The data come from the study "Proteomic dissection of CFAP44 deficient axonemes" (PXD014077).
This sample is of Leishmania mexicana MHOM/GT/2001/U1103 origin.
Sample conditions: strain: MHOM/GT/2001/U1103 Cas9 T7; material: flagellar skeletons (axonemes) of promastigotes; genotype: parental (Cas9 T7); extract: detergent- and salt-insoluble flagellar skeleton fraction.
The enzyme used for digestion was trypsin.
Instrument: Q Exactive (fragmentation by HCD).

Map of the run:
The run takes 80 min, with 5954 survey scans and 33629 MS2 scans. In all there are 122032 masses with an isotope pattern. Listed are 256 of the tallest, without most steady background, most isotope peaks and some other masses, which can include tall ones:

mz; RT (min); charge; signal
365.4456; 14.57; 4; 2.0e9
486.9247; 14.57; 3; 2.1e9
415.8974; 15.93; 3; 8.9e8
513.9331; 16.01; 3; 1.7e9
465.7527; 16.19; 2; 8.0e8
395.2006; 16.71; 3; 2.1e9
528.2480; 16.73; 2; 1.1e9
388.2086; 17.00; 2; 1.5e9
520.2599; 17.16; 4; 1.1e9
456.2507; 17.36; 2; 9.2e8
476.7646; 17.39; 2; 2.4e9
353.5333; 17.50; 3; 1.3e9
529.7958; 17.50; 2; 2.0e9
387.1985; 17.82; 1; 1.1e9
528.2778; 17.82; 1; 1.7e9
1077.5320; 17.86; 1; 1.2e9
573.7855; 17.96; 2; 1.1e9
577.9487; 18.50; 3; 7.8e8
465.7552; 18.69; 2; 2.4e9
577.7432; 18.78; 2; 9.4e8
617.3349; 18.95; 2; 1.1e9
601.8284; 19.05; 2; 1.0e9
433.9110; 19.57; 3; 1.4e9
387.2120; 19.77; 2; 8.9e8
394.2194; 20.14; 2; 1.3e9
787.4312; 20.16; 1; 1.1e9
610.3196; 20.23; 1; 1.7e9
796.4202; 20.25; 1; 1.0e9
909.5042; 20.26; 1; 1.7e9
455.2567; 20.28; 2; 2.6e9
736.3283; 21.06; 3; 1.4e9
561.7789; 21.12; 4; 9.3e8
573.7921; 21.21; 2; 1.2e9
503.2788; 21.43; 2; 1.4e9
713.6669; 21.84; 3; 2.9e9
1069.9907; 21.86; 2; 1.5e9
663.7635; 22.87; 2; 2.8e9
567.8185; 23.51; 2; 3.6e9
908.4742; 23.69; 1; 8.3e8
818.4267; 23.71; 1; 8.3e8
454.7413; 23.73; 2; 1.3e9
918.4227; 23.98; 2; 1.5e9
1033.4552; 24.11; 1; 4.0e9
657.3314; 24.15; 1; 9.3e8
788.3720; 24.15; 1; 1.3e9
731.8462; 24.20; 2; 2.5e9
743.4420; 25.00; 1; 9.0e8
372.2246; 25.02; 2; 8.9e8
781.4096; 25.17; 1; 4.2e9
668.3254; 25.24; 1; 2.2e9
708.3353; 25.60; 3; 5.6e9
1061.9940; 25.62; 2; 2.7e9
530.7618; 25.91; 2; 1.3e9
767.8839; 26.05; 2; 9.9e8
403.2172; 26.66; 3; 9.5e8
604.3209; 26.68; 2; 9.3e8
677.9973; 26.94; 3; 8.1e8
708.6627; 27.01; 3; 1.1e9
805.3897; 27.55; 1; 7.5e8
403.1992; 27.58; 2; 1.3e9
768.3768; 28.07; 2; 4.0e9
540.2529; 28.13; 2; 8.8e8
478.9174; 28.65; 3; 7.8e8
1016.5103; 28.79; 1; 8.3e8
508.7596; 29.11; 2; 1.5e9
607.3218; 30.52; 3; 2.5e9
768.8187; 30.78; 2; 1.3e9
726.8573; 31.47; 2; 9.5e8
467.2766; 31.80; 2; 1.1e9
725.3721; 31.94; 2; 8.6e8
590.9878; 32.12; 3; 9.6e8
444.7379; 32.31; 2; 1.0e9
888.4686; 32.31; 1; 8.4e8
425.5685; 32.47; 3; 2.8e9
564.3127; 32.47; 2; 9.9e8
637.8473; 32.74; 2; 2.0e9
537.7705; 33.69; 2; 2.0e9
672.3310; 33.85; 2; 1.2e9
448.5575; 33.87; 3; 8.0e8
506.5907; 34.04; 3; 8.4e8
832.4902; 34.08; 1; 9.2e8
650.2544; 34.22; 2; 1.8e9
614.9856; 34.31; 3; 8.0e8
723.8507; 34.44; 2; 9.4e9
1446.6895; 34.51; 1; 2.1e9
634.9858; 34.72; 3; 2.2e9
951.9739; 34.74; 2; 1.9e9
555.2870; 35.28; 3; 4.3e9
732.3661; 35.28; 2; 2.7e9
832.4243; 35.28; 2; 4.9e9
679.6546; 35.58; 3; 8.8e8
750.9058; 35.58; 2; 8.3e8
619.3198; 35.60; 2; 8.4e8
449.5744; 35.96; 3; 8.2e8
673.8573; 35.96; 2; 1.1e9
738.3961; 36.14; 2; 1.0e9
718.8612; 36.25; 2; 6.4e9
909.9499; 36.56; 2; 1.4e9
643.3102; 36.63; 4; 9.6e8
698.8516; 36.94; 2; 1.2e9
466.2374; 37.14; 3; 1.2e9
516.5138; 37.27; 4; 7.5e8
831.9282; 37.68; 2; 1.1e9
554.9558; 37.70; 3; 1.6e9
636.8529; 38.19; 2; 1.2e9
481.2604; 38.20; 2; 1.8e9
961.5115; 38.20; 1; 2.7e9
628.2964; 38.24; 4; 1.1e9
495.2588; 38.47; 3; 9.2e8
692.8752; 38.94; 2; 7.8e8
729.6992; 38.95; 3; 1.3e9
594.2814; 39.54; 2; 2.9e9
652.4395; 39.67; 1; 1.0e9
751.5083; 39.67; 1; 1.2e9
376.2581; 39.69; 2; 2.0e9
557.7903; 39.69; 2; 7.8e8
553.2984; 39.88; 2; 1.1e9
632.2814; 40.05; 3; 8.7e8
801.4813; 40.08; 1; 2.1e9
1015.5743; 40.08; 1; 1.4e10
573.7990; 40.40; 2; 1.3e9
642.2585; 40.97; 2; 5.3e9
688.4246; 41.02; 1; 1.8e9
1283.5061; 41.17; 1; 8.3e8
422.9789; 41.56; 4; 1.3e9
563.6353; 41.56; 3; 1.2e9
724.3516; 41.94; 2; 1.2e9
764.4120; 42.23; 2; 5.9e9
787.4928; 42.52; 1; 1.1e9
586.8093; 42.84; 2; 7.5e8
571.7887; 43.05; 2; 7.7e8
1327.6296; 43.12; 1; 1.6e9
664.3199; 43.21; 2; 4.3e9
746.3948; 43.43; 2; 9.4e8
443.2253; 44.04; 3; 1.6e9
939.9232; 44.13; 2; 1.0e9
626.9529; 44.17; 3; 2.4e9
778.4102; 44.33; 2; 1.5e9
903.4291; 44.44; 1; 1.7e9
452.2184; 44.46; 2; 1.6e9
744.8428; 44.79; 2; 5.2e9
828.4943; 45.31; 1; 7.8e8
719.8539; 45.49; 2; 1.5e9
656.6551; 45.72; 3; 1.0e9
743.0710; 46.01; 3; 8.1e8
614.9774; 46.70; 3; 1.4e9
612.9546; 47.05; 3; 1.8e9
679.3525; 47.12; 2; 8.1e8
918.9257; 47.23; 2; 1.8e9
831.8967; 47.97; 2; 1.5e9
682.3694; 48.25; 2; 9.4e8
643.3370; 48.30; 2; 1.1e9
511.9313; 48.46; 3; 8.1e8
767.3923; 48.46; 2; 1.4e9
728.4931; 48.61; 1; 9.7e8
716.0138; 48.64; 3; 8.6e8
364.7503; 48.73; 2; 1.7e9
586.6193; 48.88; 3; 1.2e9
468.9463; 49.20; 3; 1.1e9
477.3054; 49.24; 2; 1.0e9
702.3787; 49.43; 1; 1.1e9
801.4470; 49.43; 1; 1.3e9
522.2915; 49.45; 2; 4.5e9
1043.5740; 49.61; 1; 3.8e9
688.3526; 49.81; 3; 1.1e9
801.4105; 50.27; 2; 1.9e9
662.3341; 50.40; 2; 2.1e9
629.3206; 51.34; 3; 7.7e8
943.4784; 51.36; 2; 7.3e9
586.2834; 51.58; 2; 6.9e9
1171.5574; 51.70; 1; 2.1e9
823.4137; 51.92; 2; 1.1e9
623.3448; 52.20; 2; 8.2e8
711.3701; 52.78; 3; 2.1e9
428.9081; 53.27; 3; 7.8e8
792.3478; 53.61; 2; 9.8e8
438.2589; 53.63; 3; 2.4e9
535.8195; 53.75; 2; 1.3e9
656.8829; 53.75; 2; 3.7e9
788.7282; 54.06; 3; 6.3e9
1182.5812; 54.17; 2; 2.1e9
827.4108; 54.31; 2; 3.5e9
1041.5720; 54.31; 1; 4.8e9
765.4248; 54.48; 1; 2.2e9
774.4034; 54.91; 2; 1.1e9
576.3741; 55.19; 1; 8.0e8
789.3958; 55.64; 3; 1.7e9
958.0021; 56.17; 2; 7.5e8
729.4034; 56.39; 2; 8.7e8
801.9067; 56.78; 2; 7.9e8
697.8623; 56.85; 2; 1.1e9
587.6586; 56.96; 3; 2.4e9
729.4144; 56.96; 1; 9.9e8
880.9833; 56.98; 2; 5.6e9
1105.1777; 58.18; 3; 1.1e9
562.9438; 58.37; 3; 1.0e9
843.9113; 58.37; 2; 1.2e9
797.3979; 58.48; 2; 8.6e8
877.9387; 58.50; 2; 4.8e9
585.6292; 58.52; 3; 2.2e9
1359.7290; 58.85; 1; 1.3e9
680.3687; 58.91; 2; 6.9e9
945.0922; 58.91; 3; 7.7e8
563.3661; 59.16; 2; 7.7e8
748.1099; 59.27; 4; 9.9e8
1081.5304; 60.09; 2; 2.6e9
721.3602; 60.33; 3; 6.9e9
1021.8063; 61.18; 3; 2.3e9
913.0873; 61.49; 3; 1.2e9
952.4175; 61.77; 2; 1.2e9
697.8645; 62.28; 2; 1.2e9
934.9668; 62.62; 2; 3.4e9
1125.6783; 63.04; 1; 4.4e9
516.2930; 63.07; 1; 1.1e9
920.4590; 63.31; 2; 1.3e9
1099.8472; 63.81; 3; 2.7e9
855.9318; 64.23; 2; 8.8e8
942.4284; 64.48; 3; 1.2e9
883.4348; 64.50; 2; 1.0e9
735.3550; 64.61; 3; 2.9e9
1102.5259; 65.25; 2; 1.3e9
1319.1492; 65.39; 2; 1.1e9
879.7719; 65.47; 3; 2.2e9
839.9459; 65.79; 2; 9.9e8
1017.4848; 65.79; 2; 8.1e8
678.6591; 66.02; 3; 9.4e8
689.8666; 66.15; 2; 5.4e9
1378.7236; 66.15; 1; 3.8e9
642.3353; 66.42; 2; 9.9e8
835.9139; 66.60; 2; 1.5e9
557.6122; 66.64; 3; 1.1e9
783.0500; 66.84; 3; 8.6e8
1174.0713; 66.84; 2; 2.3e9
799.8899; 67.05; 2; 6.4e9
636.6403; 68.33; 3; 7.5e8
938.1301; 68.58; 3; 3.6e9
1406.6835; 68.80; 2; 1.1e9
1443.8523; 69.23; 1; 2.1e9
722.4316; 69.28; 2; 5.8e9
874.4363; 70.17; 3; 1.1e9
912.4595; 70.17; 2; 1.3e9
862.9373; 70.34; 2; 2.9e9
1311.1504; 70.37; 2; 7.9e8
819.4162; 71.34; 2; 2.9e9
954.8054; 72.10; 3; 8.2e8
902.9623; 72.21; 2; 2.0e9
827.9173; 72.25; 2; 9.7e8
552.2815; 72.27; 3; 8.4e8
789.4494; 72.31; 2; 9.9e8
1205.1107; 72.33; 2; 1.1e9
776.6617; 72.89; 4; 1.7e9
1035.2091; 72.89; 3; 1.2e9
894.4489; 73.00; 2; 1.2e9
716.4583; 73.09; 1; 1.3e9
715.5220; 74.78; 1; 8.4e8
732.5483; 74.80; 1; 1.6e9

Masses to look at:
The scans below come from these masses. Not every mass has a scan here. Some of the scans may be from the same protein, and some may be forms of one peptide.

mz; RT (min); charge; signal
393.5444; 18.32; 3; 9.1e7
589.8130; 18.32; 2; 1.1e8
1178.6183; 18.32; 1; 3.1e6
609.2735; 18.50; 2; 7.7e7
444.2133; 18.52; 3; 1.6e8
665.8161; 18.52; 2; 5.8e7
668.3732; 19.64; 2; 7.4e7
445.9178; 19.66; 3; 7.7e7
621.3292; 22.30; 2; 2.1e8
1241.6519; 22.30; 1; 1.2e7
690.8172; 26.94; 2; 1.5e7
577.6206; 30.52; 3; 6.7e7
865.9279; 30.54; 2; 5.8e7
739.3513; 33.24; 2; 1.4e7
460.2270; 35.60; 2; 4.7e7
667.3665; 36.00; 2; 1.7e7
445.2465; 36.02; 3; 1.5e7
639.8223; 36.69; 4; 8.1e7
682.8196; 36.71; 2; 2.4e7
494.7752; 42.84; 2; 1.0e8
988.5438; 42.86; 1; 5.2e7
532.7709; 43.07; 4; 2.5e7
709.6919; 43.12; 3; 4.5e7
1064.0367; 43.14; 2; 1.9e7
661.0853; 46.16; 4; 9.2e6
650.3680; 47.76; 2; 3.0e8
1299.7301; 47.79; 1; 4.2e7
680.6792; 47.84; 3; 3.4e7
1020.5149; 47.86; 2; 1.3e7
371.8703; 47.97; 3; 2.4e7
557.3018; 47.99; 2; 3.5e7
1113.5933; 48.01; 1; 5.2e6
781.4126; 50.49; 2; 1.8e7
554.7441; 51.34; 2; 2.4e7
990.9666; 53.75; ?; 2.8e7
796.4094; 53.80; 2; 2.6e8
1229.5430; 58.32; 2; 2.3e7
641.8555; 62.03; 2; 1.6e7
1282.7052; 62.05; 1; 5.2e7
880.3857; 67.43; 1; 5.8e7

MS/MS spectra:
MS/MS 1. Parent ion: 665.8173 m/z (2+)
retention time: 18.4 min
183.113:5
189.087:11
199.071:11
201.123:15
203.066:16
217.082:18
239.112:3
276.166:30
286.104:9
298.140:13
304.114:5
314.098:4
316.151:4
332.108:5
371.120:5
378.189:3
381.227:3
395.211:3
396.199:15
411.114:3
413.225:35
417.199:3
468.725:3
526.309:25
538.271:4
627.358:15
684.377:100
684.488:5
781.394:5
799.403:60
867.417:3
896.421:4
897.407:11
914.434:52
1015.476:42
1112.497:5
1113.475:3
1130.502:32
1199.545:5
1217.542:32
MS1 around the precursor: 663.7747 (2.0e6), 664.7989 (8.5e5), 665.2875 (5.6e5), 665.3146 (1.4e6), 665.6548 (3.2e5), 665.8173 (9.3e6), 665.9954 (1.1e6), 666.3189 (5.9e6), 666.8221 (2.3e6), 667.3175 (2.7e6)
Peptide matches:
* LSDTDDGTLHTR: 99%
From: Uncharacterized protein (LMXM_19_0520, E9AS04)
Explained peaks:
684.377: y6
799.403: y7
914.434: y8
1015.476: y9
413.225: y3
1217.542: y11
1130.502: y10
276.166: y2
526.309: y4
217.082: internal DT
203.066: internal SD
396.199: y3-NH3
627.358: y5
201.123: b2
298.140: b3-H2O
189.087: internal DT-CO
199.071: internal DT-H2O
897.407: y8-NH3
286.104: internal SDT-H2O
183.113: b2-H2O
304.114: internal SDT
332.108: internal DTD
781.394: y7-H2O
1112.497: y10-H2O
316.151: b3
896.421: y8-H2O
314.098: internal DTD-H2O
1113.475: y10-NH3
239.112: internal HT
417.199: b4
395.211: y3-H2O

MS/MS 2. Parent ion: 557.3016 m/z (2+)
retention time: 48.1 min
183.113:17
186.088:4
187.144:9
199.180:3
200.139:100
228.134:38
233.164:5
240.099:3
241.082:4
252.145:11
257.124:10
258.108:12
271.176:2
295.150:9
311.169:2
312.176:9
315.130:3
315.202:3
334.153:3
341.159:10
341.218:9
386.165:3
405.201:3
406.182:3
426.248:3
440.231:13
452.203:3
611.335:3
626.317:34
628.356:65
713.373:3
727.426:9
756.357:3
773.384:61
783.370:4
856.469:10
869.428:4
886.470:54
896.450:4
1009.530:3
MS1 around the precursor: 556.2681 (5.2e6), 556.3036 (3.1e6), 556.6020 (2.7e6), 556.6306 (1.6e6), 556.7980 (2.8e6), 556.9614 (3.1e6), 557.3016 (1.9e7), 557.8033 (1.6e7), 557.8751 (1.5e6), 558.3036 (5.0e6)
Peptide matches:
* NIIFWQHR: 99%
From: Uncharacterized protein (LMXM_19_0520, E9AS04)
Explained peaks:
200.139: a2
773.384: y5
886.470: y6
228.134: b2
626.317: y4
440.231: y3
341.218: b3
312.176: y2
295.150: y2-NH3
756.357: y5-NH3
334.153: internal FW
452.203: internal WQH

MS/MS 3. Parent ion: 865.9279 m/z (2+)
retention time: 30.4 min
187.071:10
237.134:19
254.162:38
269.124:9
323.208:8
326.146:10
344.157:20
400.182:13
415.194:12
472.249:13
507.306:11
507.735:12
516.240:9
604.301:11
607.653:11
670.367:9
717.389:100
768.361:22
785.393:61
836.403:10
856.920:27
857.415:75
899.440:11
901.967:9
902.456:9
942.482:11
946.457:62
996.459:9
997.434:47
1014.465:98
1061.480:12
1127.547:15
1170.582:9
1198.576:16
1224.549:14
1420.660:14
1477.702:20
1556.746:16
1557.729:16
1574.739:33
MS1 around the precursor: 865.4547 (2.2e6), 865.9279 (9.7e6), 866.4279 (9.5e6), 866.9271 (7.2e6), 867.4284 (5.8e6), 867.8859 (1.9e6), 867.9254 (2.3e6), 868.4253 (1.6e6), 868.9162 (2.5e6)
Peptide matches:
* RPGPVYDNDIATAGER: 99%
From: Uncharacterized protein (LMXM_19_0520, E9AS04)
Explained peaks:
717.389: y7
1014.465: b9
857.415: precursor-NH3++
946.457: y9
785.393: b7
997.434: b9-NH3
254.162: b2
1574.739: y15
856.920: precursor-H2O++
768.361: b7-NH3
1477.702: y14
344.157: y3-NH3
237.134: b2-NH3
1557.729: y15-NH3
1198.576: b11
1556.746: b15
1127.547: b10
1224.549: y11
1420.660: y13
415.194: y4-NH3
1061.480: y10
507.735: b9++
899.440: b8
604.301: y6
507.306: b5
187.071: internal GE
996.459: b9-H2O
1170.582: a11
516.240: y5-NH3
670.367: b6

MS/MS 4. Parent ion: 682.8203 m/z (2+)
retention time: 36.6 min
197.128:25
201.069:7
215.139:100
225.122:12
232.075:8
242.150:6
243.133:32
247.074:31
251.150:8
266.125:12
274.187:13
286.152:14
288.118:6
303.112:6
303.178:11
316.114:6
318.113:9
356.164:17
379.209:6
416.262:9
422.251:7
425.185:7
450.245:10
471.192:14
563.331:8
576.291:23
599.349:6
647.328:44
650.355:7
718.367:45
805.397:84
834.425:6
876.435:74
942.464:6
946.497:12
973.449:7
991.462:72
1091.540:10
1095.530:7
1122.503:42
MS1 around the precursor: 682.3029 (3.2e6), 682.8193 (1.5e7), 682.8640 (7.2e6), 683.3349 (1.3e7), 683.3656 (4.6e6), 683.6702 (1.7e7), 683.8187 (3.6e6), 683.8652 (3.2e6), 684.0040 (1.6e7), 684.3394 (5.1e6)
Peptide matches:
* ELMDASAAC(cam)IQR: 99%
From: Uncharacterized protein (LMXM_19_0520, E9AS04)
Explained peaks:
215.139: a2
805.397: y7
876.435: y8
991.462: y9
718.367: y6
647.328: y5
1122.503: y10
243.133: b2
247.074: internal MD
576.291: y4
356.164: b3-H2O
286.152: y2-NH3
471.192: b4-H2O
225.122: b2-H2O
303.178: y2
416.262: y3
318.113: internal MDA
232.075: internal AC(cam)
973.449: y9-H2O
303.112: internal AAC(cam)
Further peaks fit a co-eluting peptide: AIGAHLSYEC(cam)PSYHTTLK/3 at m/z 683.34, with b3 242.150, b5 450.245, b6 563.331, y5 599.349, b9 942.464, y8 946.497

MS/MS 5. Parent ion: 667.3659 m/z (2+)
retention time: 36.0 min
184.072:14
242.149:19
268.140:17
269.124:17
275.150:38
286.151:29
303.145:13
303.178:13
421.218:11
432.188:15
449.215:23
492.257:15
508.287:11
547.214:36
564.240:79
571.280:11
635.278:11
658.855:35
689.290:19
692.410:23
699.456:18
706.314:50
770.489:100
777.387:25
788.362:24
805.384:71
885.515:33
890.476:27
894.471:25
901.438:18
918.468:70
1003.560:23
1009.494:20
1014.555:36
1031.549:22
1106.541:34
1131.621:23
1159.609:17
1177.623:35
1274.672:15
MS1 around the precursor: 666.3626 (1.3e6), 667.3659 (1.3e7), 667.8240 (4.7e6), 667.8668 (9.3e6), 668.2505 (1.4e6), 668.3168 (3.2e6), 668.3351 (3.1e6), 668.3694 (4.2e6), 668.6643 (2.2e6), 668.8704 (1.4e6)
Peptide matches:
* RYEDAAVLIQR: 99%
From: Uncharacterized protein (LMXM_19_0520, E9AS04)
Explained peaks:
770.489: y7
564.240: b4
805.384: b7
918.468: b8
706.314: b6
1014.555: y9
547.214: b4-NH3
1177.623: y10
658.855: precursor-NH3++
885.515: y8
286.151: y2-NH3
890.476: a8
777.387: a7
788.362: b7-NH3
1131.621: a10
449.215: b3
1003.560: a9
1031.549: b9
242.149: internal IQ
689.290: b6-NH3
901.438: b8-NH3
699.456: y6
1159.609: b10
432.188: b3-NH3
303.145: b2-NH3
303.178: y2
421.218: a3
635.278: b5
Further peaks fit a co-eluting peptide: NNPDSDALVAYR/2 at m/z 667.82, with y4 508.287, y6 692.410, y8 894.471, y9 1009.494, y10 1106.541

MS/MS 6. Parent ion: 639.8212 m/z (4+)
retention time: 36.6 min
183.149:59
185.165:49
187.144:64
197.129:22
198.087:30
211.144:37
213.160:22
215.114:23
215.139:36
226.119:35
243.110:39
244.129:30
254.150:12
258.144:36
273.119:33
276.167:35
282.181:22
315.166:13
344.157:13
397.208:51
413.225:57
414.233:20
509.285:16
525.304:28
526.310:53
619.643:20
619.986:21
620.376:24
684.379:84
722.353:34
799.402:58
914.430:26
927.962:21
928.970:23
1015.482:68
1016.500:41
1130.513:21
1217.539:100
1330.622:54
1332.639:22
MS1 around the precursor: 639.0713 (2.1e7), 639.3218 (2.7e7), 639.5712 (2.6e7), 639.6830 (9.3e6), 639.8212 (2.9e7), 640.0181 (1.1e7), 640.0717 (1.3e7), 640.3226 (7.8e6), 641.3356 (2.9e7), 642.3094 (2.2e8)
Peptide matches:
* ITGNAGGGAPLADKLSDTDDGTLHTR isolated at M+3: 85%
* another sequence or form: 15%
From: Uncharacterized protein (LMXM_19_0520, E9AS04)
Explained peaks:
1217.539: y11
684.379: y6
1015.482: y9
187.144: a2
183.149: internal PL-CO
799.402: y7
413.225: y3
1330.622: y12
526.310: y4
397.208: internal PLAD
243.110: internal GNA
211.144: internal PL
215.139: b2
226.119: internal GAP
276.167: y2
273.119: internal TGN
244.129: internal DK
525.304: internal PLADK
914.430: y8
197.129: b2-H2O
282.181: internal APL
927.962: y17++
1130.513: y10
509.285: y4-NH3
315.166: internal ADK
344.157: internal TGNA
254.150: b3-H2O

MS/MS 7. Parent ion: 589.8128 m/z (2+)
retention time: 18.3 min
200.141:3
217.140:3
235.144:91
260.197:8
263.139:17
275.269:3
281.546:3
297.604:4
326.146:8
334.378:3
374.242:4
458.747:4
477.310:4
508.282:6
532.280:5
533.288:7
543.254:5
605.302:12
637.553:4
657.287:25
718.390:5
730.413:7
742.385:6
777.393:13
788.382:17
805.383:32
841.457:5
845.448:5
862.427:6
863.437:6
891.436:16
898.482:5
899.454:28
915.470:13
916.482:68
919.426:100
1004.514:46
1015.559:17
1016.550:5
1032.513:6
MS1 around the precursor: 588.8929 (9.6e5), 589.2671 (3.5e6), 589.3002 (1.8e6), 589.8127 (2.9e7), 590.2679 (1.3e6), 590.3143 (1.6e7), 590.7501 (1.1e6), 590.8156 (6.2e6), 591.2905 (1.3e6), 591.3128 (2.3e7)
Peptide matches:
* YVADRAENIK: 99%
From: Uncharacterized protein (LMXM_19_0520, E9AS04)
Explained peaks:
919.426: b8
235.144: a2
916.482: y8
1004.514: a9
805.383: b7
899.454: y8-NH3
1015.559: y9
263.139: b2
891.436: a8
777.393: a7
605.302: b5
260.197: y2
730.413: y6
1032.513: b9
508.282: y9++
845.448: y7
898.482: y8-H2O
374.242: y3
458.747: y8++

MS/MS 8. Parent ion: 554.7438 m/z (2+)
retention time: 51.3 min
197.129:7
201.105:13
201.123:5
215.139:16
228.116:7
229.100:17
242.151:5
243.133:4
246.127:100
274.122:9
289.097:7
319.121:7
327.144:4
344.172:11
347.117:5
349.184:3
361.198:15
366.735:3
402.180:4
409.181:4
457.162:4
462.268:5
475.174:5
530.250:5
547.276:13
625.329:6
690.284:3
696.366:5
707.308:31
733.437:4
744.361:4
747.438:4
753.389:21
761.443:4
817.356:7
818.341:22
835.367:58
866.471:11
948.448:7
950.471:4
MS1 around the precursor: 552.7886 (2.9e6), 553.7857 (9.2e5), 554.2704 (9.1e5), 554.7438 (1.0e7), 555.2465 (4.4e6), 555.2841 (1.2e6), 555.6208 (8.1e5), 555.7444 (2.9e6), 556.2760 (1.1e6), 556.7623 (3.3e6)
Peptide matches:
* C(cam)IQC(cam)WWR: 99%
From: Uncharacterized protein (LMXM_19_0520, E9AS04)
Explained peaks:
246.127: a2
835.367: y5
707.308: y4
818.341: y5-NH3
361.198: y2
547.276: y3
344.172: y2-NH3
274.122: b2
948.448: y6
319.121: internal C(cam)W-CO
289.097: internal QC(cam)
475.174: internal QC(cam)W
347.117: internal C(cam)W
242.151: internal IQ
530.250: y3-NH3
402.180: b3
690.284: y4-NH3

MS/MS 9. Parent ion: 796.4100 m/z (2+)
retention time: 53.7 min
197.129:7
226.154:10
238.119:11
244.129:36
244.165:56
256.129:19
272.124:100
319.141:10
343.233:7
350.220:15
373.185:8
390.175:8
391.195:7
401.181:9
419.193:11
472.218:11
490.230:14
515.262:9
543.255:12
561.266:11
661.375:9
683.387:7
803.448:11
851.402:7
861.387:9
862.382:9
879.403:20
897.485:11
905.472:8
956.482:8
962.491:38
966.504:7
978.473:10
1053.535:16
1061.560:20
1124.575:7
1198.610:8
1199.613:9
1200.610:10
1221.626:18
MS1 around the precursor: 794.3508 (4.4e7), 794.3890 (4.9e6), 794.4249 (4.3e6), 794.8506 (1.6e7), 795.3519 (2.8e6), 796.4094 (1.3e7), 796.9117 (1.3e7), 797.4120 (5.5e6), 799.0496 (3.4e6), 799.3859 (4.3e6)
Peptide matches:
* DGVVPASYAAGNFVPK: 99%
From: Uncharacterized protein (LMXM_19_0520, E9AS04)
Explained peaks:
272.124: b3
244.165: y2
244.129: a3
256.129: internal PAS
1221.626: y12
1053.535: y10
490.230: internal PASYA
803.448: y8
238.119: internal PAS-H2O
561.266: internal PASYAA
419.193: internal PASY
226.154: y2-H2O
319.141: internal GNF
390.175: internal AGNF
197.129: internal VP
343.233: y3
966.504: y9
1124.575: y11

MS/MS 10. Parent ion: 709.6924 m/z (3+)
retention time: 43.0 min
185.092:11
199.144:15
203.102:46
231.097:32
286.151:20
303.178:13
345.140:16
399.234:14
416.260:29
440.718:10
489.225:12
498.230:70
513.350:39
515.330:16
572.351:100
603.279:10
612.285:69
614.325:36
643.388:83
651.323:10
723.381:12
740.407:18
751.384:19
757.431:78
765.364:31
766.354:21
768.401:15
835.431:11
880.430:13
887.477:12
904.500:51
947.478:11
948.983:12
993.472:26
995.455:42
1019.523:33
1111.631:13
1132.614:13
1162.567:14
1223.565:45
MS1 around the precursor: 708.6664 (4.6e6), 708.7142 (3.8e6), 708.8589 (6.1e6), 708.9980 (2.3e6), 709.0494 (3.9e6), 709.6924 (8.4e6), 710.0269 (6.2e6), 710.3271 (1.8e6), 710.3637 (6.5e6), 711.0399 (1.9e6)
Peptide matches:
* TENIRHEDLDFNAGVLQR: 99%
From: Uncharacterized protein (LMXM_19_0520, E9AS04)
Explained peaks:
572.351: y5
643.388: y6
757.431: y7
498.230: b8++
612.285: b10++
904.500: y8
203.102: a2
1223.565: b10
995.455: b8
614.325: b5
1019.523: y9
231.097: b2
416.260: y3
286.151: y2-NH3
751.384: b6
740.407: y7-NH3
345.140: b3
515.330: y4
399.234: y3-NH3
1132.614: y10
880.430: b7
303.178: y2
887.477: y8-NH3
948.983: y16++
489.225: b8-H2O++
835.431: y14++
603.279: b10-H2O++
440.718: b7++

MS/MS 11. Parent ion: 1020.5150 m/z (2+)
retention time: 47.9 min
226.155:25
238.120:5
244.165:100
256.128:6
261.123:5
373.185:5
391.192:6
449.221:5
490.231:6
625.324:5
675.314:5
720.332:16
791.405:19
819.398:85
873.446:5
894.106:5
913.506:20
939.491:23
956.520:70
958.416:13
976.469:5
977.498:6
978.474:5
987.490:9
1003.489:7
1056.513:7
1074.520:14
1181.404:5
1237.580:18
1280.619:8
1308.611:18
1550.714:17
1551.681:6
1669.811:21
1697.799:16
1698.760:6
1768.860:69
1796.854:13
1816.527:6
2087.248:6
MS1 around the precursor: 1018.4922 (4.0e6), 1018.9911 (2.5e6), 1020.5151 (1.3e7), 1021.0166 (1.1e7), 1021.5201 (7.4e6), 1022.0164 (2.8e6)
Peptide matches:
* YERDGVVPASYAAGNFVPK: 99%
From: Uncharacterized protein (LMXM_19_0520, E9AS04)
Explained peaks:
244.165: y2
819.398: b7
1768.860: a17
226.155: y2-H2O
791.405: a7
1308.611: b12
1237.580: b11
1550.714: b15
1697.799: b16
720.332: b6
1074.520: b10
1796.854: b17
987.490: b9
1280.619: a12
1056.513: b10-H2O
490.231: internal PASYA
256.128: internal PAS
238.120: internal PAS-H2O
449.221: b3

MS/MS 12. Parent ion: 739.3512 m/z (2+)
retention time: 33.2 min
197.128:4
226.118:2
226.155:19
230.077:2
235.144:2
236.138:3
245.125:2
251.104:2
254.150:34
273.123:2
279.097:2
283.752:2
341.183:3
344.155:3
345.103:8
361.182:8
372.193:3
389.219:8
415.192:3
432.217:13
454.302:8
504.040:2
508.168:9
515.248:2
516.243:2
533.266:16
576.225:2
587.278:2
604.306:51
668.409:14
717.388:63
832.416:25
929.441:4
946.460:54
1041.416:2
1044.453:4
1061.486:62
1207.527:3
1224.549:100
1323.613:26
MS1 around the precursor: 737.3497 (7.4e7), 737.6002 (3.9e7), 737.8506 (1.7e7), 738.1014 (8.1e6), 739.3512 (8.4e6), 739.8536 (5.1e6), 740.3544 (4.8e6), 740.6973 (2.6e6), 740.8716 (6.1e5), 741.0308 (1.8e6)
Compared with scan 3, this peptide measures about 253.15 Da lighter. Recurring here: that scan's y6, y7, y9, y10 and y11. Moved by the same mass: that scan's b5 to 254.150 (b3 here).
Peptide matches:
* GPVYDNDIATAGER: 99%
From: Uncharacterized protein (LMXM_19_0520, E9AS04)
Explained peaks:
1224.549: y11
717.388: y7
1061.486: y10
946.460: y9
604.306: y6
254.150: b3
1323.613: y12
832.416: y8
226.155: a3
533.266: y5
432.217: y4
508.168: internal YDND
361.182: y3
345.103: internal DND
197.128: internal PV
1044.453: y10-NH3
344.155: y3-NH3
1207.527: y11-NH3
236.138: b3-H2O
415.192: y4-NH3
279.097: internal YD
516.243: y5-NH3
230.077: internal DN
251.104: internal YD-CO
587.278: y6-NH3

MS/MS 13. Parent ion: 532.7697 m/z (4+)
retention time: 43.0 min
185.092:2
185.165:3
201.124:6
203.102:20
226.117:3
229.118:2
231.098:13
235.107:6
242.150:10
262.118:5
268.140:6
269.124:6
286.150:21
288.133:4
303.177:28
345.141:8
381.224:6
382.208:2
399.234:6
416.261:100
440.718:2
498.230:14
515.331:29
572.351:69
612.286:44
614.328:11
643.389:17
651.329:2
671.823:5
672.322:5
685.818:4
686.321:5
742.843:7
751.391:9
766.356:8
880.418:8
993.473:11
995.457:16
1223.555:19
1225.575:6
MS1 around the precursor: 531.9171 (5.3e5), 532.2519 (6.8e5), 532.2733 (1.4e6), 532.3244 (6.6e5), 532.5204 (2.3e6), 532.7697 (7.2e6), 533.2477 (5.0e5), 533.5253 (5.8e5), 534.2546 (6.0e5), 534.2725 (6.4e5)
Peptide matches:
* TENIRHEDLDFNAGVLQR isolated at M+1: 99%
From: Uncharacterized protein (LMXM_19_0520, E9AS04)
Explained peaks:
416.261: y3
572.351: y5
612.286: b10++
515.331: y4
303.177: y2
286.150: y2-NH3
203.102: a2
1223.555: b10
643.389: y6
995.457: b8
498.230: b8++
231.098: b2
614.328: b5
242.150: internal LQ
751.391: b6
345.141: b3
880.418: b7
742.843: b12++
201.124: internal DL-CO
399.234: y3-NH3
262.118: internal FN
686.321: b11++ isotope
685.818: b11++
440.718: b7++
229.118: internal DL

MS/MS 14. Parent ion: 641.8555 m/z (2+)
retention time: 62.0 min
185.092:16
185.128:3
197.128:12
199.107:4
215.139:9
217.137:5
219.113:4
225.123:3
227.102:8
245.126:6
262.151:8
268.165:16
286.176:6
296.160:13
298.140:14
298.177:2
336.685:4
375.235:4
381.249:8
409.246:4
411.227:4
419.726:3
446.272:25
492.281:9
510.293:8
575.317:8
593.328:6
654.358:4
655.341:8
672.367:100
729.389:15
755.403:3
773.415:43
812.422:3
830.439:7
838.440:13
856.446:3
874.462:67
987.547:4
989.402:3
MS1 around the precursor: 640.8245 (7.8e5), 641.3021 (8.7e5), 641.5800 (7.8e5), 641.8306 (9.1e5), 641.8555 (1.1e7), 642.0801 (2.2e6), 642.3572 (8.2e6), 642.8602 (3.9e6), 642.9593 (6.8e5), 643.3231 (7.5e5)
Peptide matches:
* (pyro)-QLALTTPEALSR: 99%
From: Uncharacterized protein (LMXM_19_0520, E9AS04)
Explained peaks:
672.367: y6
874.462: y8
773.415: y7
446.272: y4
268.165: a3
298.140: internal PEA
296.160: b3
197.128: a2
215.139: internal LT
492.281: b5-H2O
575.317: y5
381.249: a4
262.151: y2
655.341: y6-NH3
227.102: internal PE
510.293: b5
245.126: y2-NH3
286.176: internal ALT
593.328: b6-H2O
199.107: internal TP
987.547: y9
654.358: y6-H2O
375.235: y3
411.227: internal PEAL
336.685: y6++
409.246: b4
755.403: y7-H2O
856.446: y8-H2O
225.123: b2
185.128: internal LA

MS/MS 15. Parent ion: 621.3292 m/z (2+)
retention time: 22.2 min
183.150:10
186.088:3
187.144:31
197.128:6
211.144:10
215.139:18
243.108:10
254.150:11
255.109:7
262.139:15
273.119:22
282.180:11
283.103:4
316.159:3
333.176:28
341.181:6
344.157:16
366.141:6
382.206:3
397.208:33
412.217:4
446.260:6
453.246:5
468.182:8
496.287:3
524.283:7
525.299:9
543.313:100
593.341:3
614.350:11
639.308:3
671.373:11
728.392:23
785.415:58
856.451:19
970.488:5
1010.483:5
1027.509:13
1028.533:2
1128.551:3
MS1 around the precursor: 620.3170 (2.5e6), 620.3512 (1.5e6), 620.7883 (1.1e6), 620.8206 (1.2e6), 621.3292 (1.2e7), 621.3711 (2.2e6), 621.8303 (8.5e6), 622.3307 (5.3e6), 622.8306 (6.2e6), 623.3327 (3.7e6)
Peptide matches:
* ITGNAGGGAPLADK: 99%
From: Uncharacterized protein (LMXM_19_0520, E9AS04)
Explained peaks:
543.313: y5
785.415: y9
397.208: internal PLAD
187.144: a2
333.176: y3
728.392: y8
273.119: internal TGN
856.451: y10
215.139: b2
344.157: internal TGNA
262.139: y2
1027.509: y12
671.373: y7
254.150: b3-H2O
282.180: internal APL
614.350: y6
243.108: internal GNA
211.144: internal PL
183.150: internal PL-CO
525.299: y5-H2O
255.109: internal TGN-H2O
446.260: y4
197.128: b2-H2O
1010.483: y12-NH3
970.488: y11
186.088: internal NA
1128.551: y13

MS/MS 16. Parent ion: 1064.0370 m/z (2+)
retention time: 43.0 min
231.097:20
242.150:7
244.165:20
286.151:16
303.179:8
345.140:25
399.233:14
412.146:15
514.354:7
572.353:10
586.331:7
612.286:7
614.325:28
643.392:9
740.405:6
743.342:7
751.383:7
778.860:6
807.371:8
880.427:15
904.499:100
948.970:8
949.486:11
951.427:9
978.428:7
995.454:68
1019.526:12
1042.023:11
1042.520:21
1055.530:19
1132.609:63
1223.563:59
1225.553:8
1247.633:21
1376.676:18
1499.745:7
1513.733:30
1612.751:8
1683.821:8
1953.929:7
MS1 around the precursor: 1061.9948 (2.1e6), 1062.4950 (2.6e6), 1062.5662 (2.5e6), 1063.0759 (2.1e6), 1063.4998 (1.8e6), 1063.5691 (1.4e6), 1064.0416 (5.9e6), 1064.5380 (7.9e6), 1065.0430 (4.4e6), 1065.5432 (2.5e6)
The same neutral mass as scan 10, in a different charge state and at about the same time. The peaks in common include scan 10's b10, b10++, y2, y5, y6, y8, y9 and y10.
Peptide matches:
* TENIRHEDLDFNAGVLQR: 99%
From: Uncharacterized protein (LMXM_19_0520, E9AS04)
Explained peaks:
904.499: y8
995.454: b8
1132.609: y10
1223.563: b10
1513.733: y13
614.325: b5
345.140: b3
1247.633: y11
231.097: b2
1376.676: y12
286.151: y2-NH3
880.427: b7
399.233: y3-NH3
1019.526: y9
572.353: y5
643.392: y6
303.179: y2
751.383: b6
586.331: a5
978.428: b8-NH3
242.150: internal LQ
612.286: b10++
740.405: y7-NH3

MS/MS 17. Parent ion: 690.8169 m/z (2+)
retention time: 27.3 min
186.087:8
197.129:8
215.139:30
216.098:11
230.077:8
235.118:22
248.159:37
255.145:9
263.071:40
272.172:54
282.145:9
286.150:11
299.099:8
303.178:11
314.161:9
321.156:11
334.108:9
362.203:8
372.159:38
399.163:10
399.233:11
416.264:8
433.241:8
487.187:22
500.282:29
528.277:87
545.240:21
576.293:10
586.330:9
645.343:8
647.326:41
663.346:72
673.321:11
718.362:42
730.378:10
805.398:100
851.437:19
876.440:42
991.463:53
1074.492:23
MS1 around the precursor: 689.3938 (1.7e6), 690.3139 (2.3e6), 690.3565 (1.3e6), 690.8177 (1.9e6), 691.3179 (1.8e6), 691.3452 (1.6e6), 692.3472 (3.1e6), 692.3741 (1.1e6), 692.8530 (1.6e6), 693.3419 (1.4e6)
Against scan 4, this peptide measures about 15.99 Da heavier. Recurring here: that scan's y2, y3, y4, y5, y6, y7, y8 and y9.
Peptide matches:
* ELM(ox)DASAAC(cam)IQR: 99%
From: Uncharacterized protein (LMXM_19_0520, E9AS04)
Explained peaks:
805.398: y7
991.463: y9
718.362: y6
876.440: y8
647.326: y5
263.071: internal M(ox)D
372.159: b3-H2O
215.139: a2
487.187: b4-H2O
399.233: y3-NH3
303.178: y2
286.150: y2-NH3
576.293: y4
334.108: internal M(ox)DA
416.264: y3

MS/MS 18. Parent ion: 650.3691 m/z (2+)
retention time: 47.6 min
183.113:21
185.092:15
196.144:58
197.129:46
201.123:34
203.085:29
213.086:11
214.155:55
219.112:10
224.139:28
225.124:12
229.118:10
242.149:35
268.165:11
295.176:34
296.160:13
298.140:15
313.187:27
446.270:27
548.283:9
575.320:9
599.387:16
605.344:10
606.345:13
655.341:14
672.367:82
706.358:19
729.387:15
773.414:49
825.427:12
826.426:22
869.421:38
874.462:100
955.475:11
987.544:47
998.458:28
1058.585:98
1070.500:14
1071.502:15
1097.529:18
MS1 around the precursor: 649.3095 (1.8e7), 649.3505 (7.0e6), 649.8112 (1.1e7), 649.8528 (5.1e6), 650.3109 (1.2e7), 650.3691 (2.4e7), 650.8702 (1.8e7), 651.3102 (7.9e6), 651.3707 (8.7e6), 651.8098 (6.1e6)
Relative to scan 14, this peptide measures about 17.03 Da heavier. Shared peaks include scan 14's y4, y6, y7, y8 and y9. Shifted by that mass: scan 14's b2 to 242.149, b3 to 313.187.
Peptide matches:
* QLALTTPEALSR: 99%
From: Uncharacterized protein (LMXM_19_0520, E9AS04)
Explained peaks:
874.462: y8
1058.585: y10
672.367: y6
214.155: a2
773.414: y7
987.544: y9
242.149: b2
201.123: internal LS
295.176: b3-H2O
224.139: b2-H2O
446.270: y4
313.187: b3
183.113: internal LS-H2O
298.140: internal PEA
655.341: y6-NH3
296.160: b3-NH3
225.124: b2-NH3

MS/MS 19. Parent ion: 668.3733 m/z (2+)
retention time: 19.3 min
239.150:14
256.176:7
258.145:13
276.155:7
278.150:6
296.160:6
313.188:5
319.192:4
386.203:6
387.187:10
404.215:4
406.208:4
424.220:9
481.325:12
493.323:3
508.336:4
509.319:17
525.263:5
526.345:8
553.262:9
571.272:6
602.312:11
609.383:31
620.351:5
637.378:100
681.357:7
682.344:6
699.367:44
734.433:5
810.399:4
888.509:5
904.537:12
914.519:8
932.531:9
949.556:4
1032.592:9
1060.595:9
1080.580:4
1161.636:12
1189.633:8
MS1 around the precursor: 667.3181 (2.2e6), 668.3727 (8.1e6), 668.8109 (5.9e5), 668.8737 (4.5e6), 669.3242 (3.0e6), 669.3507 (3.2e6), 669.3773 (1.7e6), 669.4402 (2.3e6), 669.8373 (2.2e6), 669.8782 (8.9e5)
Peptide matches:
* VRGPVQPPTQEK: 99%
From: Uncharacterized protein (LMXM_19_0520, E9AS04)
Explained peaks:
637.378: b6
699.367: y6
609.383: a6
509.319: b5
239.150: b2-NH3
258.145: y2-H2O
1161.636: a11
904.537: a9
481.325: a5
602.312: y5
387.187: y3-NH3
1060.595: b10
932.531: b9
1032.592: a10
553.262: internal PPTQE
424.220: internal QPPT
914.519: b9-H2O
1189.633: b11
681.357: y6-H2O
276.155: y2
256.176: b2
278.150: internal PPT-H2O
682.344: y6-NH3
386.203: y3-H2O
296.160: internal PPT
734.433: b7
620.351: b6-NH3
1080.580: y10
319.192: b6++
810.399: y7-NH3
404.215: y3

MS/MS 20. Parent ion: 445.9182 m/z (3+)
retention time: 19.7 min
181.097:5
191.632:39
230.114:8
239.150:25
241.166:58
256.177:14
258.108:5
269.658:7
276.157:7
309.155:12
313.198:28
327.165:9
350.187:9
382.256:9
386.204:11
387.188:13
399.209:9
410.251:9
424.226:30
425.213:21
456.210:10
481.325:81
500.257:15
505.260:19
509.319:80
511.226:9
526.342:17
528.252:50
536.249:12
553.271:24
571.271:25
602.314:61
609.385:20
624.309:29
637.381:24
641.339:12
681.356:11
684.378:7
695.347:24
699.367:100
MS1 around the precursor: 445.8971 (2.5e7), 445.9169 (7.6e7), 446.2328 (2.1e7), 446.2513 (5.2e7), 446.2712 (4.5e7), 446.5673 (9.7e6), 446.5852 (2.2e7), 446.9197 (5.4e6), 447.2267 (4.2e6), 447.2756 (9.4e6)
The same neutral mass as scan 19, in a different charge state and at about the same time. Recurring here: scan 19's b2, b5, b6, y2, y5 and y6.
Peptide matches:
* VRGPVQPPTQEK: 99%
From: Uncharacterized protein (LMXM_19_0520, E9AS04)
Explained peaks:
699.367: y6
481.325: a5
509.319: b5
602.314: y5
313.198: b3
239.150: b2-NH3
637.381: b6
609.385: a6
505.260: y4
256.177: b2
387.188: y3-NH3
309.155: internal PTQ-H2O
386.204: y3-H2O
681.356: y6-H2O
456.210: internal PTQE
350.187: y6++
327.165: internal PTQ
410.251: b4
382.256: a4
230.114: internal TQ
276.157: y2
258.108: internal QE
Further peaks fit a co-eluting peptide: QRNELAAQSYR/3 at m/z 445.90, with b3 399.209, y3 425.213, b4 528.252, y4 553.271, y5 624.309, b5 641.339, y6 695.347

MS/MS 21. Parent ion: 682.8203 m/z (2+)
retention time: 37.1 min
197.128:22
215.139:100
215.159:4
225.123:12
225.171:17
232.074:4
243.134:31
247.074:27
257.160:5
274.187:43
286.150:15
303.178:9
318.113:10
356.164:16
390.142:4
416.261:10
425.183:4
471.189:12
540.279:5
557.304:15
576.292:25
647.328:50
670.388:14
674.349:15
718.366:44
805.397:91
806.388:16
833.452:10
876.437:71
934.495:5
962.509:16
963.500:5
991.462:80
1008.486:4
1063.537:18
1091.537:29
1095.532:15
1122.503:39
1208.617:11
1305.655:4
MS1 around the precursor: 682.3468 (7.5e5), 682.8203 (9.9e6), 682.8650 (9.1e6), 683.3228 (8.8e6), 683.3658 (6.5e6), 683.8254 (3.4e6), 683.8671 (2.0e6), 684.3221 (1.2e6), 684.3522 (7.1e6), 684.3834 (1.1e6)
The same precursor as scan 4 and at about the same time. The peaks in common include that scan's y3, y4, y5, y6, y7, y8, y9 and y10.
Peptide matches:
* ELMDASAAC(cam)IQR: 99%
From: Uncharacterized protein (LMXM_19_0520, E9AS04)
Explained peaks:
215.139: a2
805.397: y7
991.462: y9
876.437: y8
647.328: y5
718.366: y6
1122.503: y10
243.134: b2
247.074: internal MD
576.292: y4
356.164: b3-H2O
286.150: y2-NH3
471.189: b4-H2O
225.123: b2-H2O
318.113: internal MDA
416.261: y3
303.178: y2
232.074: internal AC(cam)
390.142: internal SAAC(cam)
Further peaks fit a co-eluting peptide: RISAEIYEEVR/2 at m/z 682.86, with y2 274.187, b5 557.304, b6 670.388, b7 833.452, b9 1091.537, y9 1095.532, y10 1208.617

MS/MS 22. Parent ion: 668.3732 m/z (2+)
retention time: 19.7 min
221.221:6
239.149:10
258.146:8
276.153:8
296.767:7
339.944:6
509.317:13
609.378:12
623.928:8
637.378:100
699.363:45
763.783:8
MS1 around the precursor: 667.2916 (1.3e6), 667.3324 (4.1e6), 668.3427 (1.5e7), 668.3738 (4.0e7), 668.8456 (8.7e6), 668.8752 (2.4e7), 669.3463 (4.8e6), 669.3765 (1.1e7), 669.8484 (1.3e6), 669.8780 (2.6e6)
The same precursor as scan 19 and at about the same time. Recurring here: scan 19's b5, b6, y2 and y6.
Peptide matches:
* VRGPVQPPTQEK: 90%
From: Uncharacterized protein (LMXM_19_0520, E9AS04)
Explained peaks:
637.378: b6
699.363: y6
509.317: b5
239.149: b2-NH3
258.146: y2-H2O
276.153: y2

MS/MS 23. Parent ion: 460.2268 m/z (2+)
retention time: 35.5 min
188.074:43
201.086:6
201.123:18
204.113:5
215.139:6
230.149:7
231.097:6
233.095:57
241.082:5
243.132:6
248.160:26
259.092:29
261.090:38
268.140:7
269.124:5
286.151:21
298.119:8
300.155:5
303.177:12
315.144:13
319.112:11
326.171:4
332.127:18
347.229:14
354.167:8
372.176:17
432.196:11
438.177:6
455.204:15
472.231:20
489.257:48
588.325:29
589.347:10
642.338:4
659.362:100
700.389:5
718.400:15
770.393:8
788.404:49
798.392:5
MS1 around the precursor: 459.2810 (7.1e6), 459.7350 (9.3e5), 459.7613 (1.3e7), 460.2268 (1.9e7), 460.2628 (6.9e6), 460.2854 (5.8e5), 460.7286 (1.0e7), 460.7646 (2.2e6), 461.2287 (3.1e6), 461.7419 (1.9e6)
Peptide matches:
* MEAVWQR: 99%
From: Uncharacterized protein (LMXM_19_0520, E9AS04)
Explained peaks:
659.362: y5
233.095: a2
788.404: y6
489.257: y3
261.090: b2
588.325: y4
286.151: y2-NH3
472.231: y3-NH3
332.127: b3
315.144: internal WQ
303.177: y2
770.393: y6-H2O
201.086: internal EA
300.155: internal EAV
642.338: y5-NH3

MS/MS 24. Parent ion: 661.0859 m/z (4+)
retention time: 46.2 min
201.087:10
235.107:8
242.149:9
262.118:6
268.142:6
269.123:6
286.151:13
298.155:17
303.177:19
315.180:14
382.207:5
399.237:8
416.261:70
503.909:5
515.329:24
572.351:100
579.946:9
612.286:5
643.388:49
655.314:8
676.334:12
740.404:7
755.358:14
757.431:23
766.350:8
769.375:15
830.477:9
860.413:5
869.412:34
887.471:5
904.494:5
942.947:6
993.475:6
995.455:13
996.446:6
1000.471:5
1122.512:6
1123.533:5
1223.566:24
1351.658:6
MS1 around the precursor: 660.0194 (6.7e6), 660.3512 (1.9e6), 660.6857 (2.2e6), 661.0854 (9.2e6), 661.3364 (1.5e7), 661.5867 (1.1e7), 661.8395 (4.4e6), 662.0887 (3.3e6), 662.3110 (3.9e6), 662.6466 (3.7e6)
Compared with scan 16, the neutral mass is about 514.26 Da heavier. The peaks in common include that scan's y2, y5, y6 and y8. Moved by the same mass, divided by the ion's charge: that scan's b10++ to 869.412 (b14++ here).
Peptide matches:
* AEWKTENIRHEDLDFNAGVLQR: 90%
From: Uncharacterized protein (LMXM_19_0520, E9AS04)
Explained peaks:
572.351: y5
416.261: y3
643.388: y6
869.412: b14++
515.329: y4
757.431: y7
303.177: y2
755.358: b12++
315.180: internal WK
286.151: y2-NH3
201.087: b2
242.149: internal LQ
579.946: b14+++
399.237: y3-NH3
740.404: y7-NH3
262.118: internal FN
942.947: b15++
503.909: b12+++
860.413: b14-H2O++
887.471: y8-NH3
904.494: y8

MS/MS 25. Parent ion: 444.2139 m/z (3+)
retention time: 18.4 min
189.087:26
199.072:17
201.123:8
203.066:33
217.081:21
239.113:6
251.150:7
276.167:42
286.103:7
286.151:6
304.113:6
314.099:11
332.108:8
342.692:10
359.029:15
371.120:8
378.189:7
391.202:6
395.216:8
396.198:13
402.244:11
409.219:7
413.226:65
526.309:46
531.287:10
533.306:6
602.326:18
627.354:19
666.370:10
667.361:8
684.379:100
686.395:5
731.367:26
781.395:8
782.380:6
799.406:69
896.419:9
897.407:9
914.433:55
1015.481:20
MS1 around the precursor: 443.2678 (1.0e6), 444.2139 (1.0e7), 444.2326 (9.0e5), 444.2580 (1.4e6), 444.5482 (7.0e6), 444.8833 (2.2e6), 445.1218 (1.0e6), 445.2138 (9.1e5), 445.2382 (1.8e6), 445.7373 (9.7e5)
The same neutral mass as scan 1, in a different charge state and at about the same time. Shared peaks include that scan's y2, y3, y4, y5, y6, y7, y8 and y9.
Peptide matches:
* LSDTDDGTLHTR: 99%
From: Uncharacterized protein (LMXM_19_0520, E9AS04)
Explained peaks:
684.379: y6
799.406: y7
413.226: y3
914.433: y8
526.309: y4
276.167: y2
203.066: internal SD
189.087: internal DT-CO
217.081: internal DT
1015.481: y9
627.354: y5
199.072: internal DT-H2O
396.198: y3-NH3
314.099: internal DTD-H2O
666.370: y6-H2O
342.692: y6++
896.419: y8-H2O
897.407: y8-NH3
201.123: b2
781.395: y7-H2O
332.108: internal DTD
395.216: y3-H2O
286.103: internal SDT-H2O
251.150: internal LH
409.219: internal GTLH
304.113: internal SDT
782.380: y7-NH3
391.202: y7-H2O++
239.113: internal HT

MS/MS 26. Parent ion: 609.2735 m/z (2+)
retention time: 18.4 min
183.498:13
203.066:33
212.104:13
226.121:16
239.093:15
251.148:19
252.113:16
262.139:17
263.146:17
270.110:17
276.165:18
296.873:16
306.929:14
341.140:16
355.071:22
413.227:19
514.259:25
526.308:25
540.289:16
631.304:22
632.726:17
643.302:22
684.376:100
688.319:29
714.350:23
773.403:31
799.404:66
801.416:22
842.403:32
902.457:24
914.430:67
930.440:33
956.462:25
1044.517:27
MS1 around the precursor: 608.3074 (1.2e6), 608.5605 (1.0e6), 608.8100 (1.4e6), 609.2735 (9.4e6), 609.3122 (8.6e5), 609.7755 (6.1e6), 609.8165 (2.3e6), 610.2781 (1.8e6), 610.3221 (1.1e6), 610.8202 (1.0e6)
Against scan 25, this peptide measures about 113.09 Da lighter. The two peak together, so the shorter may have broken off the longer in the ion source. Recurring here: scan 25's y2, y3, y4, y6, y7 and y8.
Peptide matches:
* SDTDDGTLHTR: 99%
From: Uncharacterized protein (LMXM_19_0520, E9AS04)
Explained peaks:
684.376: y6
914.430: y8
799.404: y7
203.066: b2
526.308: y4
413.227: y3
276.165: y2

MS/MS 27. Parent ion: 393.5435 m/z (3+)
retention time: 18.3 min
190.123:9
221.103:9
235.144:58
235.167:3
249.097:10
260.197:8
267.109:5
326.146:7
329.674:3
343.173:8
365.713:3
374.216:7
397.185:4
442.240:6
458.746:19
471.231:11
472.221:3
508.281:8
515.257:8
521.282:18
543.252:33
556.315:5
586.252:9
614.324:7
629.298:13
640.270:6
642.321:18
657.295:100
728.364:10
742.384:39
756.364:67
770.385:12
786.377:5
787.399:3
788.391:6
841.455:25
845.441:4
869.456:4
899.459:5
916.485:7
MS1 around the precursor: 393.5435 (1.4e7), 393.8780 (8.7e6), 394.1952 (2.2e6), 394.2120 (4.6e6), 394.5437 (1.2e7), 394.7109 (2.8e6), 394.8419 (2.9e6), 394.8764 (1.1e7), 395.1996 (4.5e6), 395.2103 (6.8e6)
Same neutral mass as scan 7, at another charge and at about the same time. Recurring here: that scan's y2, y7, y8, y8++ and y9++.
Peptide matches:
* YVADRAENIK: 99%
From: Uncharacterized protein (LMXM_19_0520, E9AS04)
Explained peaks:
235.144: a2
458.746: y8++
471.231: internal RAEN
343.173: internal ADR
508.281: y9++
260.197: y2
916.485: y8
442.240: internal VADR
899.459: y8-NH3
845.441: y7
365.713: y6++

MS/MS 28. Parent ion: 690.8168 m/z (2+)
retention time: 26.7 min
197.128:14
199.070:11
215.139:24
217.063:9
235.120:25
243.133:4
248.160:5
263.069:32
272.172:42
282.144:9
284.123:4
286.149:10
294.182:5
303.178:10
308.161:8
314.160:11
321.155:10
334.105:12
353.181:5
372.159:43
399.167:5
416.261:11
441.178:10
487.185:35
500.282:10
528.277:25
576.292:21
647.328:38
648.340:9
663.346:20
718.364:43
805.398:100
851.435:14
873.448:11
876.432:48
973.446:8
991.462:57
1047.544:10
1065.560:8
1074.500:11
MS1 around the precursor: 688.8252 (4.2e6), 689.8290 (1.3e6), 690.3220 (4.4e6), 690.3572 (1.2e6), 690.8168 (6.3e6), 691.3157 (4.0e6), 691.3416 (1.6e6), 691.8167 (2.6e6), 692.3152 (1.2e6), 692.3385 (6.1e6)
Same precursor as scan 17. Shared peaks include that scan's y2, y3, y4, y5, y6, y7, y8 and y9.
Peptide matches:
* ELM(ox)DASAAC(cam)IQR: 99%
From: Uncharacterized protein (LMXM_19_0520, E9AS04)
Explained peaks:
805.398: y7
991.462: y9
876.432: y8
718.364: y6
372.159: b3-H2O
647.328: y5
487.185: b4-H2O
263.069: internal M(ox)D
215.139: a2
576.292: y4
334.105: internal M(ox)DA
1074.500: y10-CH4SO
416.261: y3
286.149: y2-NH3
303.178: y2
973.446: y9-H2O
243.133: b2

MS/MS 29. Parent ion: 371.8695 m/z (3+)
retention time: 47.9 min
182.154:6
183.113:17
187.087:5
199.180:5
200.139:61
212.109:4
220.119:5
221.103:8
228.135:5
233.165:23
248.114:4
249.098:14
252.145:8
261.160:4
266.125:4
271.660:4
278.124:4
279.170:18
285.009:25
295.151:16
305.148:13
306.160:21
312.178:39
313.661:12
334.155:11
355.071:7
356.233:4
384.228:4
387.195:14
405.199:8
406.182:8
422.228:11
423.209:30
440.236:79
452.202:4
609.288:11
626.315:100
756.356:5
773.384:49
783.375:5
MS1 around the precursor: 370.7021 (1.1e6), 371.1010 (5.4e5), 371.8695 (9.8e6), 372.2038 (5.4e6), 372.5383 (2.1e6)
The same neutral mass as scan 2, in a different charge state and at about the same time. Shared peaks include scan 2's b2, y2, y3, y4 and y5.
Peptide matches:
* NIIFWQHR: 99%
From: Uncharacterized protein (LMXM_19_0520, E9AS04)
Explained peaks:
626.315: y4
440.236: y3
200.139: a2
773.384: y5
312.178: y2
423.209: y3-NH3
233.165: internal IF-CO
306.160: internal FW-CO
295.151: y2-NH3
387.195: y5++
305.148: y4-NH3++
313.661: y4++
609.288: y4-NH3
422.228: y3-H2O
334.155: internal FW
756.356: y5-NH3
228.135: b2
261.160: internal IF
266.125: internal QH
452.202: internal WQH
212.109: y3-NH3++

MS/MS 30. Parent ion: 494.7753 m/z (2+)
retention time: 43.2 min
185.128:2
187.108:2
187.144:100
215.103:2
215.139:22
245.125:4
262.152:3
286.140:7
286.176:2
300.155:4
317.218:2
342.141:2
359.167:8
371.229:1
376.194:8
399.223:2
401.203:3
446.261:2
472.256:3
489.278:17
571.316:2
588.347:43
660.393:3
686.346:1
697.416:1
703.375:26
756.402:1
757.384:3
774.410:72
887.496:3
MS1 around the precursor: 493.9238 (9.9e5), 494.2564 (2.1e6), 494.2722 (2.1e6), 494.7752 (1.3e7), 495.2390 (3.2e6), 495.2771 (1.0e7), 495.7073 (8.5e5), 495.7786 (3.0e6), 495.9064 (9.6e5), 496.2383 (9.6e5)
Peptide matches:
* TLADVLNSR: 99%
From: Uncharacterized protein (LMXM_19_0520, E9AS04)
Explained peaks:
187.144: a2
774.410: y7
588.347: y5
703.375: y6
215.139: b2
489.278: y4
359.167: y3-NH3
376.194: y3
286.140: internal ADV
300.155: internal LAD
245.125: y2-NH3
262.152: y2
887.496: y8
472.256: y4-NH3
757.384: y7-NH3
401.203: b4
571.316: y5-NH3
187.108: internal DV-CO
286.176: b3
399.223: internal LADV
185.128: internal LA
215.103: internal DV
756.402: y7-H2O
686.346: y6-NH3

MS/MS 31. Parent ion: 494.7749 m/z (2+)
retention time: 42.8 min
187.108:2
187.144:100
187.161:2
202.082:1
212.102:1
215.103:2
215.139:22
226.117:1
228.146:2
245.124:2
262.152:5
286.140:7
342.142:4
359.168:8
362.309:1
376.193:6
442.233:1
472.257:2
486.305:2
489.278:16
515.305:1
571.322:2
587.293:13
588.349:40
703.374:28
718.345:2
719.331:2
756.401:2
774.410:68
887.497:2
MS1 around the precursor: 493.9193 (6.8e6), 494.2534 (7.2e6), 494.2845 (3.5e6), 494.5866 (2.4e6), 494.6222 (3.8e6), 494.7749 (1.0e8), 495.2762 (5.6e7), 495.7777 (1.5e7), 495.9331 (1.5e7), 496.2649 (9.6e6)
Same precursor as scan 30 and at about the same time. The peaks in common include scan 30's b2, y2, y3, y4, y5, y6, y7 and y8.
Peptide matches:
* TLADVLNSR: 99%
From: Uncharacterized protein (LMXM_19_0520, E9AS04)
Explained peaks:
187.144: a2
774.410: y7
588.349: y5
703.374: y6
215.139: b2
489.278: y4
359.168: y3-NH3
286.140: internal ADV
376.193: y3
262.152: y2
472.257: y4-NH3
756.401: y7-H2O
245.124: y2-NH3
187.108: internal DV-CO
215.103: internal DV
887.497: y8
571.322: y5-NH3
202.082: internal NS
442.233: internal DVLN

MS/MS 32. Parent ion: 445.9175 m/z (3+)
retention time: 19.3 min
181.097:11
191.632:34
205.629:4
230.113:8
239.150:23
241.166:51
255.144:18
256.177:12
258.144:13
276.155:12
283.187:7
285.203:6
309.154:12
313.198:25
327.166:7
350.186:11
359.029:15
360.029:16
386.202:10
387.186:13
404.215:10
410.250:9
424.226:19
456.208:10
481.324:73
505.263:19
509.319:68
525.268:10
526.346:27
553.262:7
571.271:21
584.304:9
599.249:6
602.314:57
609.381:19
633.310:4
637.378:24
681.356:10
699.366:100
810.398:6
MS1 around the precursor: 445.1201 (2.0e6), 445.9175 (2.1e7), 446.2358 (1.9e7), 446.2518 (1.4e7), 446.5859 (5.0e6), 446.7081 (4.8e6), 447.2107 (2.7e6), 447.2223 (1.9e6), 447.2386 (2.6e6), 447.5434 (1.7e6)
Same neutral mass as scan 22, at another charge and at about the same time. Shared peaks include that scan's b5, b6, y2 and y6.
Peptide matches:
* VRGPVQPPTQEK: 99%
From: Uncharacterized protein (LMXM_19_0520, E9AS04)
Explained peaks:
699.366: y6
481.324: a5
509.319: b5
602.314: y5
313.198: b3
637.378: b6
239.150: b2-NH3
505.263: y4
609.381: a6
387.186: y3-NH3
258.144: y2-H2O
256.177: b2
276.155: y2
309.154: internal PTQ-H2O
350.186: y6++
456.208: internal PTQE
681.356: y6-H2O
404.215: y3
386.202: y3-H2O
584.304: y5-H2O
410.250: b4
230.113: internal TQ
327.166: internal PTQ
553.262: internal PPTQE
285.203: a3
810.398: y7-NH3
205.629: b4++

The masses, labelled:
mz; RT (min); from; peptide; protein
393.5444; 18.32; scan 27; YVADRAENIK; Uncharacterized protein (E9AS04)
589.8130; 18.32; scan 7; YVADRAENIK; Uncharacterized protein (E9AS04)
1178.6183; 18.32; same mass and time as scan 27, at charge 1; YVADRAENIK; Uncharacterized protein (E9AS04)
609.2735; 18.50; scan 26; SDTDDGTLHTR; Uncharacterized protein (E9AS04)
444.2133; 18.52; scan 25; LSDTDDGTLHTR; Uncharacterized protein (E9AS04)
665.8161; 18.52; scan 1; LSDTDDGTLHTR; Uncharacterized protein (E9AS04)
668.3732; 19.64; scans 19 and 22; VRGPVQPPTQEK; Uncharacterized protein (E9AS04)
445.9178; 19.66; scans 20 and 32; VRGPVQPPTQEK; Uncharacterized protein (E9AS04)
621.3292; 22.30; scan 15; ITGNAGGGAPLADK; Uncharacterized protein (E9AS04)
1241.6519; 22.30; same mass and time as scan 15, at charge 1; ITGNAGGGAPLADK; Uncharacterized protein (E9AS04)
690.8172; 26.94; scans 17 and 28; ELM(ox)DASAAC(cam)IQR; Uncharacterized protein (E9AS04)
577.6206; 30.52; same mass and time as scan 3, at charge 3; RPGPVYDNDIATAGER; Uncharacterized protein (E9AS04)
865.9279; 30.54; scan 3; RPGPVYDNDIATAGER; Uncharacterized protein (E9AS04)
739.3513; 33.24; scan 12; GPVYDNDIATAGER; Uncharacterized protein (E9AS04)
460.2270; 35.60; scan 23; MEAVWQR; Uncharacterized protein (E9AS04)
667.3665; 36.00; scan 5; RYEDAAVLIQR; Uncharacterized protein (E9AS04)
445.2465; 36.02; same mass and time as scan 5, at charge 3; RYEDAAVLIQR; Uncharacterized protein (E9AS04)
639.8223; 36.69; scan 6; ITGNAGGGAPLADKLSDTDDGTLHTR isolated at M+3; Uncharacterized protein (E9AS04)
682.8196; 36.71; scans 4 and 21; ELMDASAAC(cam)IQR; Uncharacterized protein (E9AS04)
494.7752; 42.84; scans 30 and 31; TLADVLNSR; Uncharacterized protein (E9AS04)
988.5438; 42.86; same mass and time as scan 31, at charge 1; TLADVLNSR; Uncharacterized protein (E9AS04)
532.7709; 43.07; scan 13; TENIRHEDLDFNAGVLQR isolated at M+1; Uncharacterized protein (E9AS04)
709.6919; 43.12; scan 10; TENIRHEDLDFNAGVLQR; Uncharacterized protein (E9AS04)
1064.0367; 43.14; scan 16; TENIRHEDLDFNAGVLQR; Uncharacterized protein (E9AS04)
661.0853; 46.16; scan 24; AEWKTENIRHEDLDFNAGVLQR; Uncharacterized protein (E9AS04)
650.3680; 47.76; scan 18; QLALTTPEALSR; Uncharacterized protein (E9AS04)
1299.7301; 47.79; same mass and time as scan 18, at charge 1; QLALTTPEALSR; Uncharacterized protein (E9AS04)
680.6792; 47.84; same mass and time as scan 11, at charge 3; YERDGVVPASYAAGNFVPK; Uncharacterized protein (E9AS04)
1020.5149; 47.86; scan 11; YERDGVVPASYAAGNFVPK; Uncharacterized protein (E9AS04)
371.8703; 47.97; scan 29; NIIFWQHR; Uncharacterized protein (E9AS04)
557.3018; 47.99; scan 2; NIIFWQHR; Uncharacterized protein (E9AS04)
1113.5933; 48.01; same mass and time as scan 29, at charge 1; NIIFWQHR; Uncharacterized protein (E9AS04)
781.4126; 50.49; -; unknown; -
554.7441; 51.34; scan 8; C(cam)IQC(cam)WWR; Uncharacterized protein (E9AS04)
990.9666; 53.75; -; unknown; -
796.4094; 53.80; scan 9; DGVVPASYAAGNFVPK; Uncharacterized protein (E9AS04)
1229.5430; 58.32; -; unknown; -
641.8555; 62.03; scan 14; (pyro)-QLALTTPEALSR; Uncharacterized protein (E9AS04)
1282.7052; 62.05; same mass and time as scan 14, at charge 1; (pyro)-QLALTTPEALSR; Uncharacterized protein (E9AS04)
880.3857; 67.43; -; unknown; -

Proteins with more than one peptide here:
- Scans 1, 2, 3, 4, 5, 6, 7, 8, 9, 10, 11, 12, 13, 14, 15, 16, 17, 18, 19, 20, 21, 22, 23, 24, 25, 26, 27, 28, 29, 30, 31 and 32: 19 peptides of Uncharacterized protein (LMXM_19_0520, E9AS04). These scans cover residues 142-157, 183-191, 194-200, 226-254, 301-326, 334-345, 361-394, 463-481 and 488-506 of its 569 residues.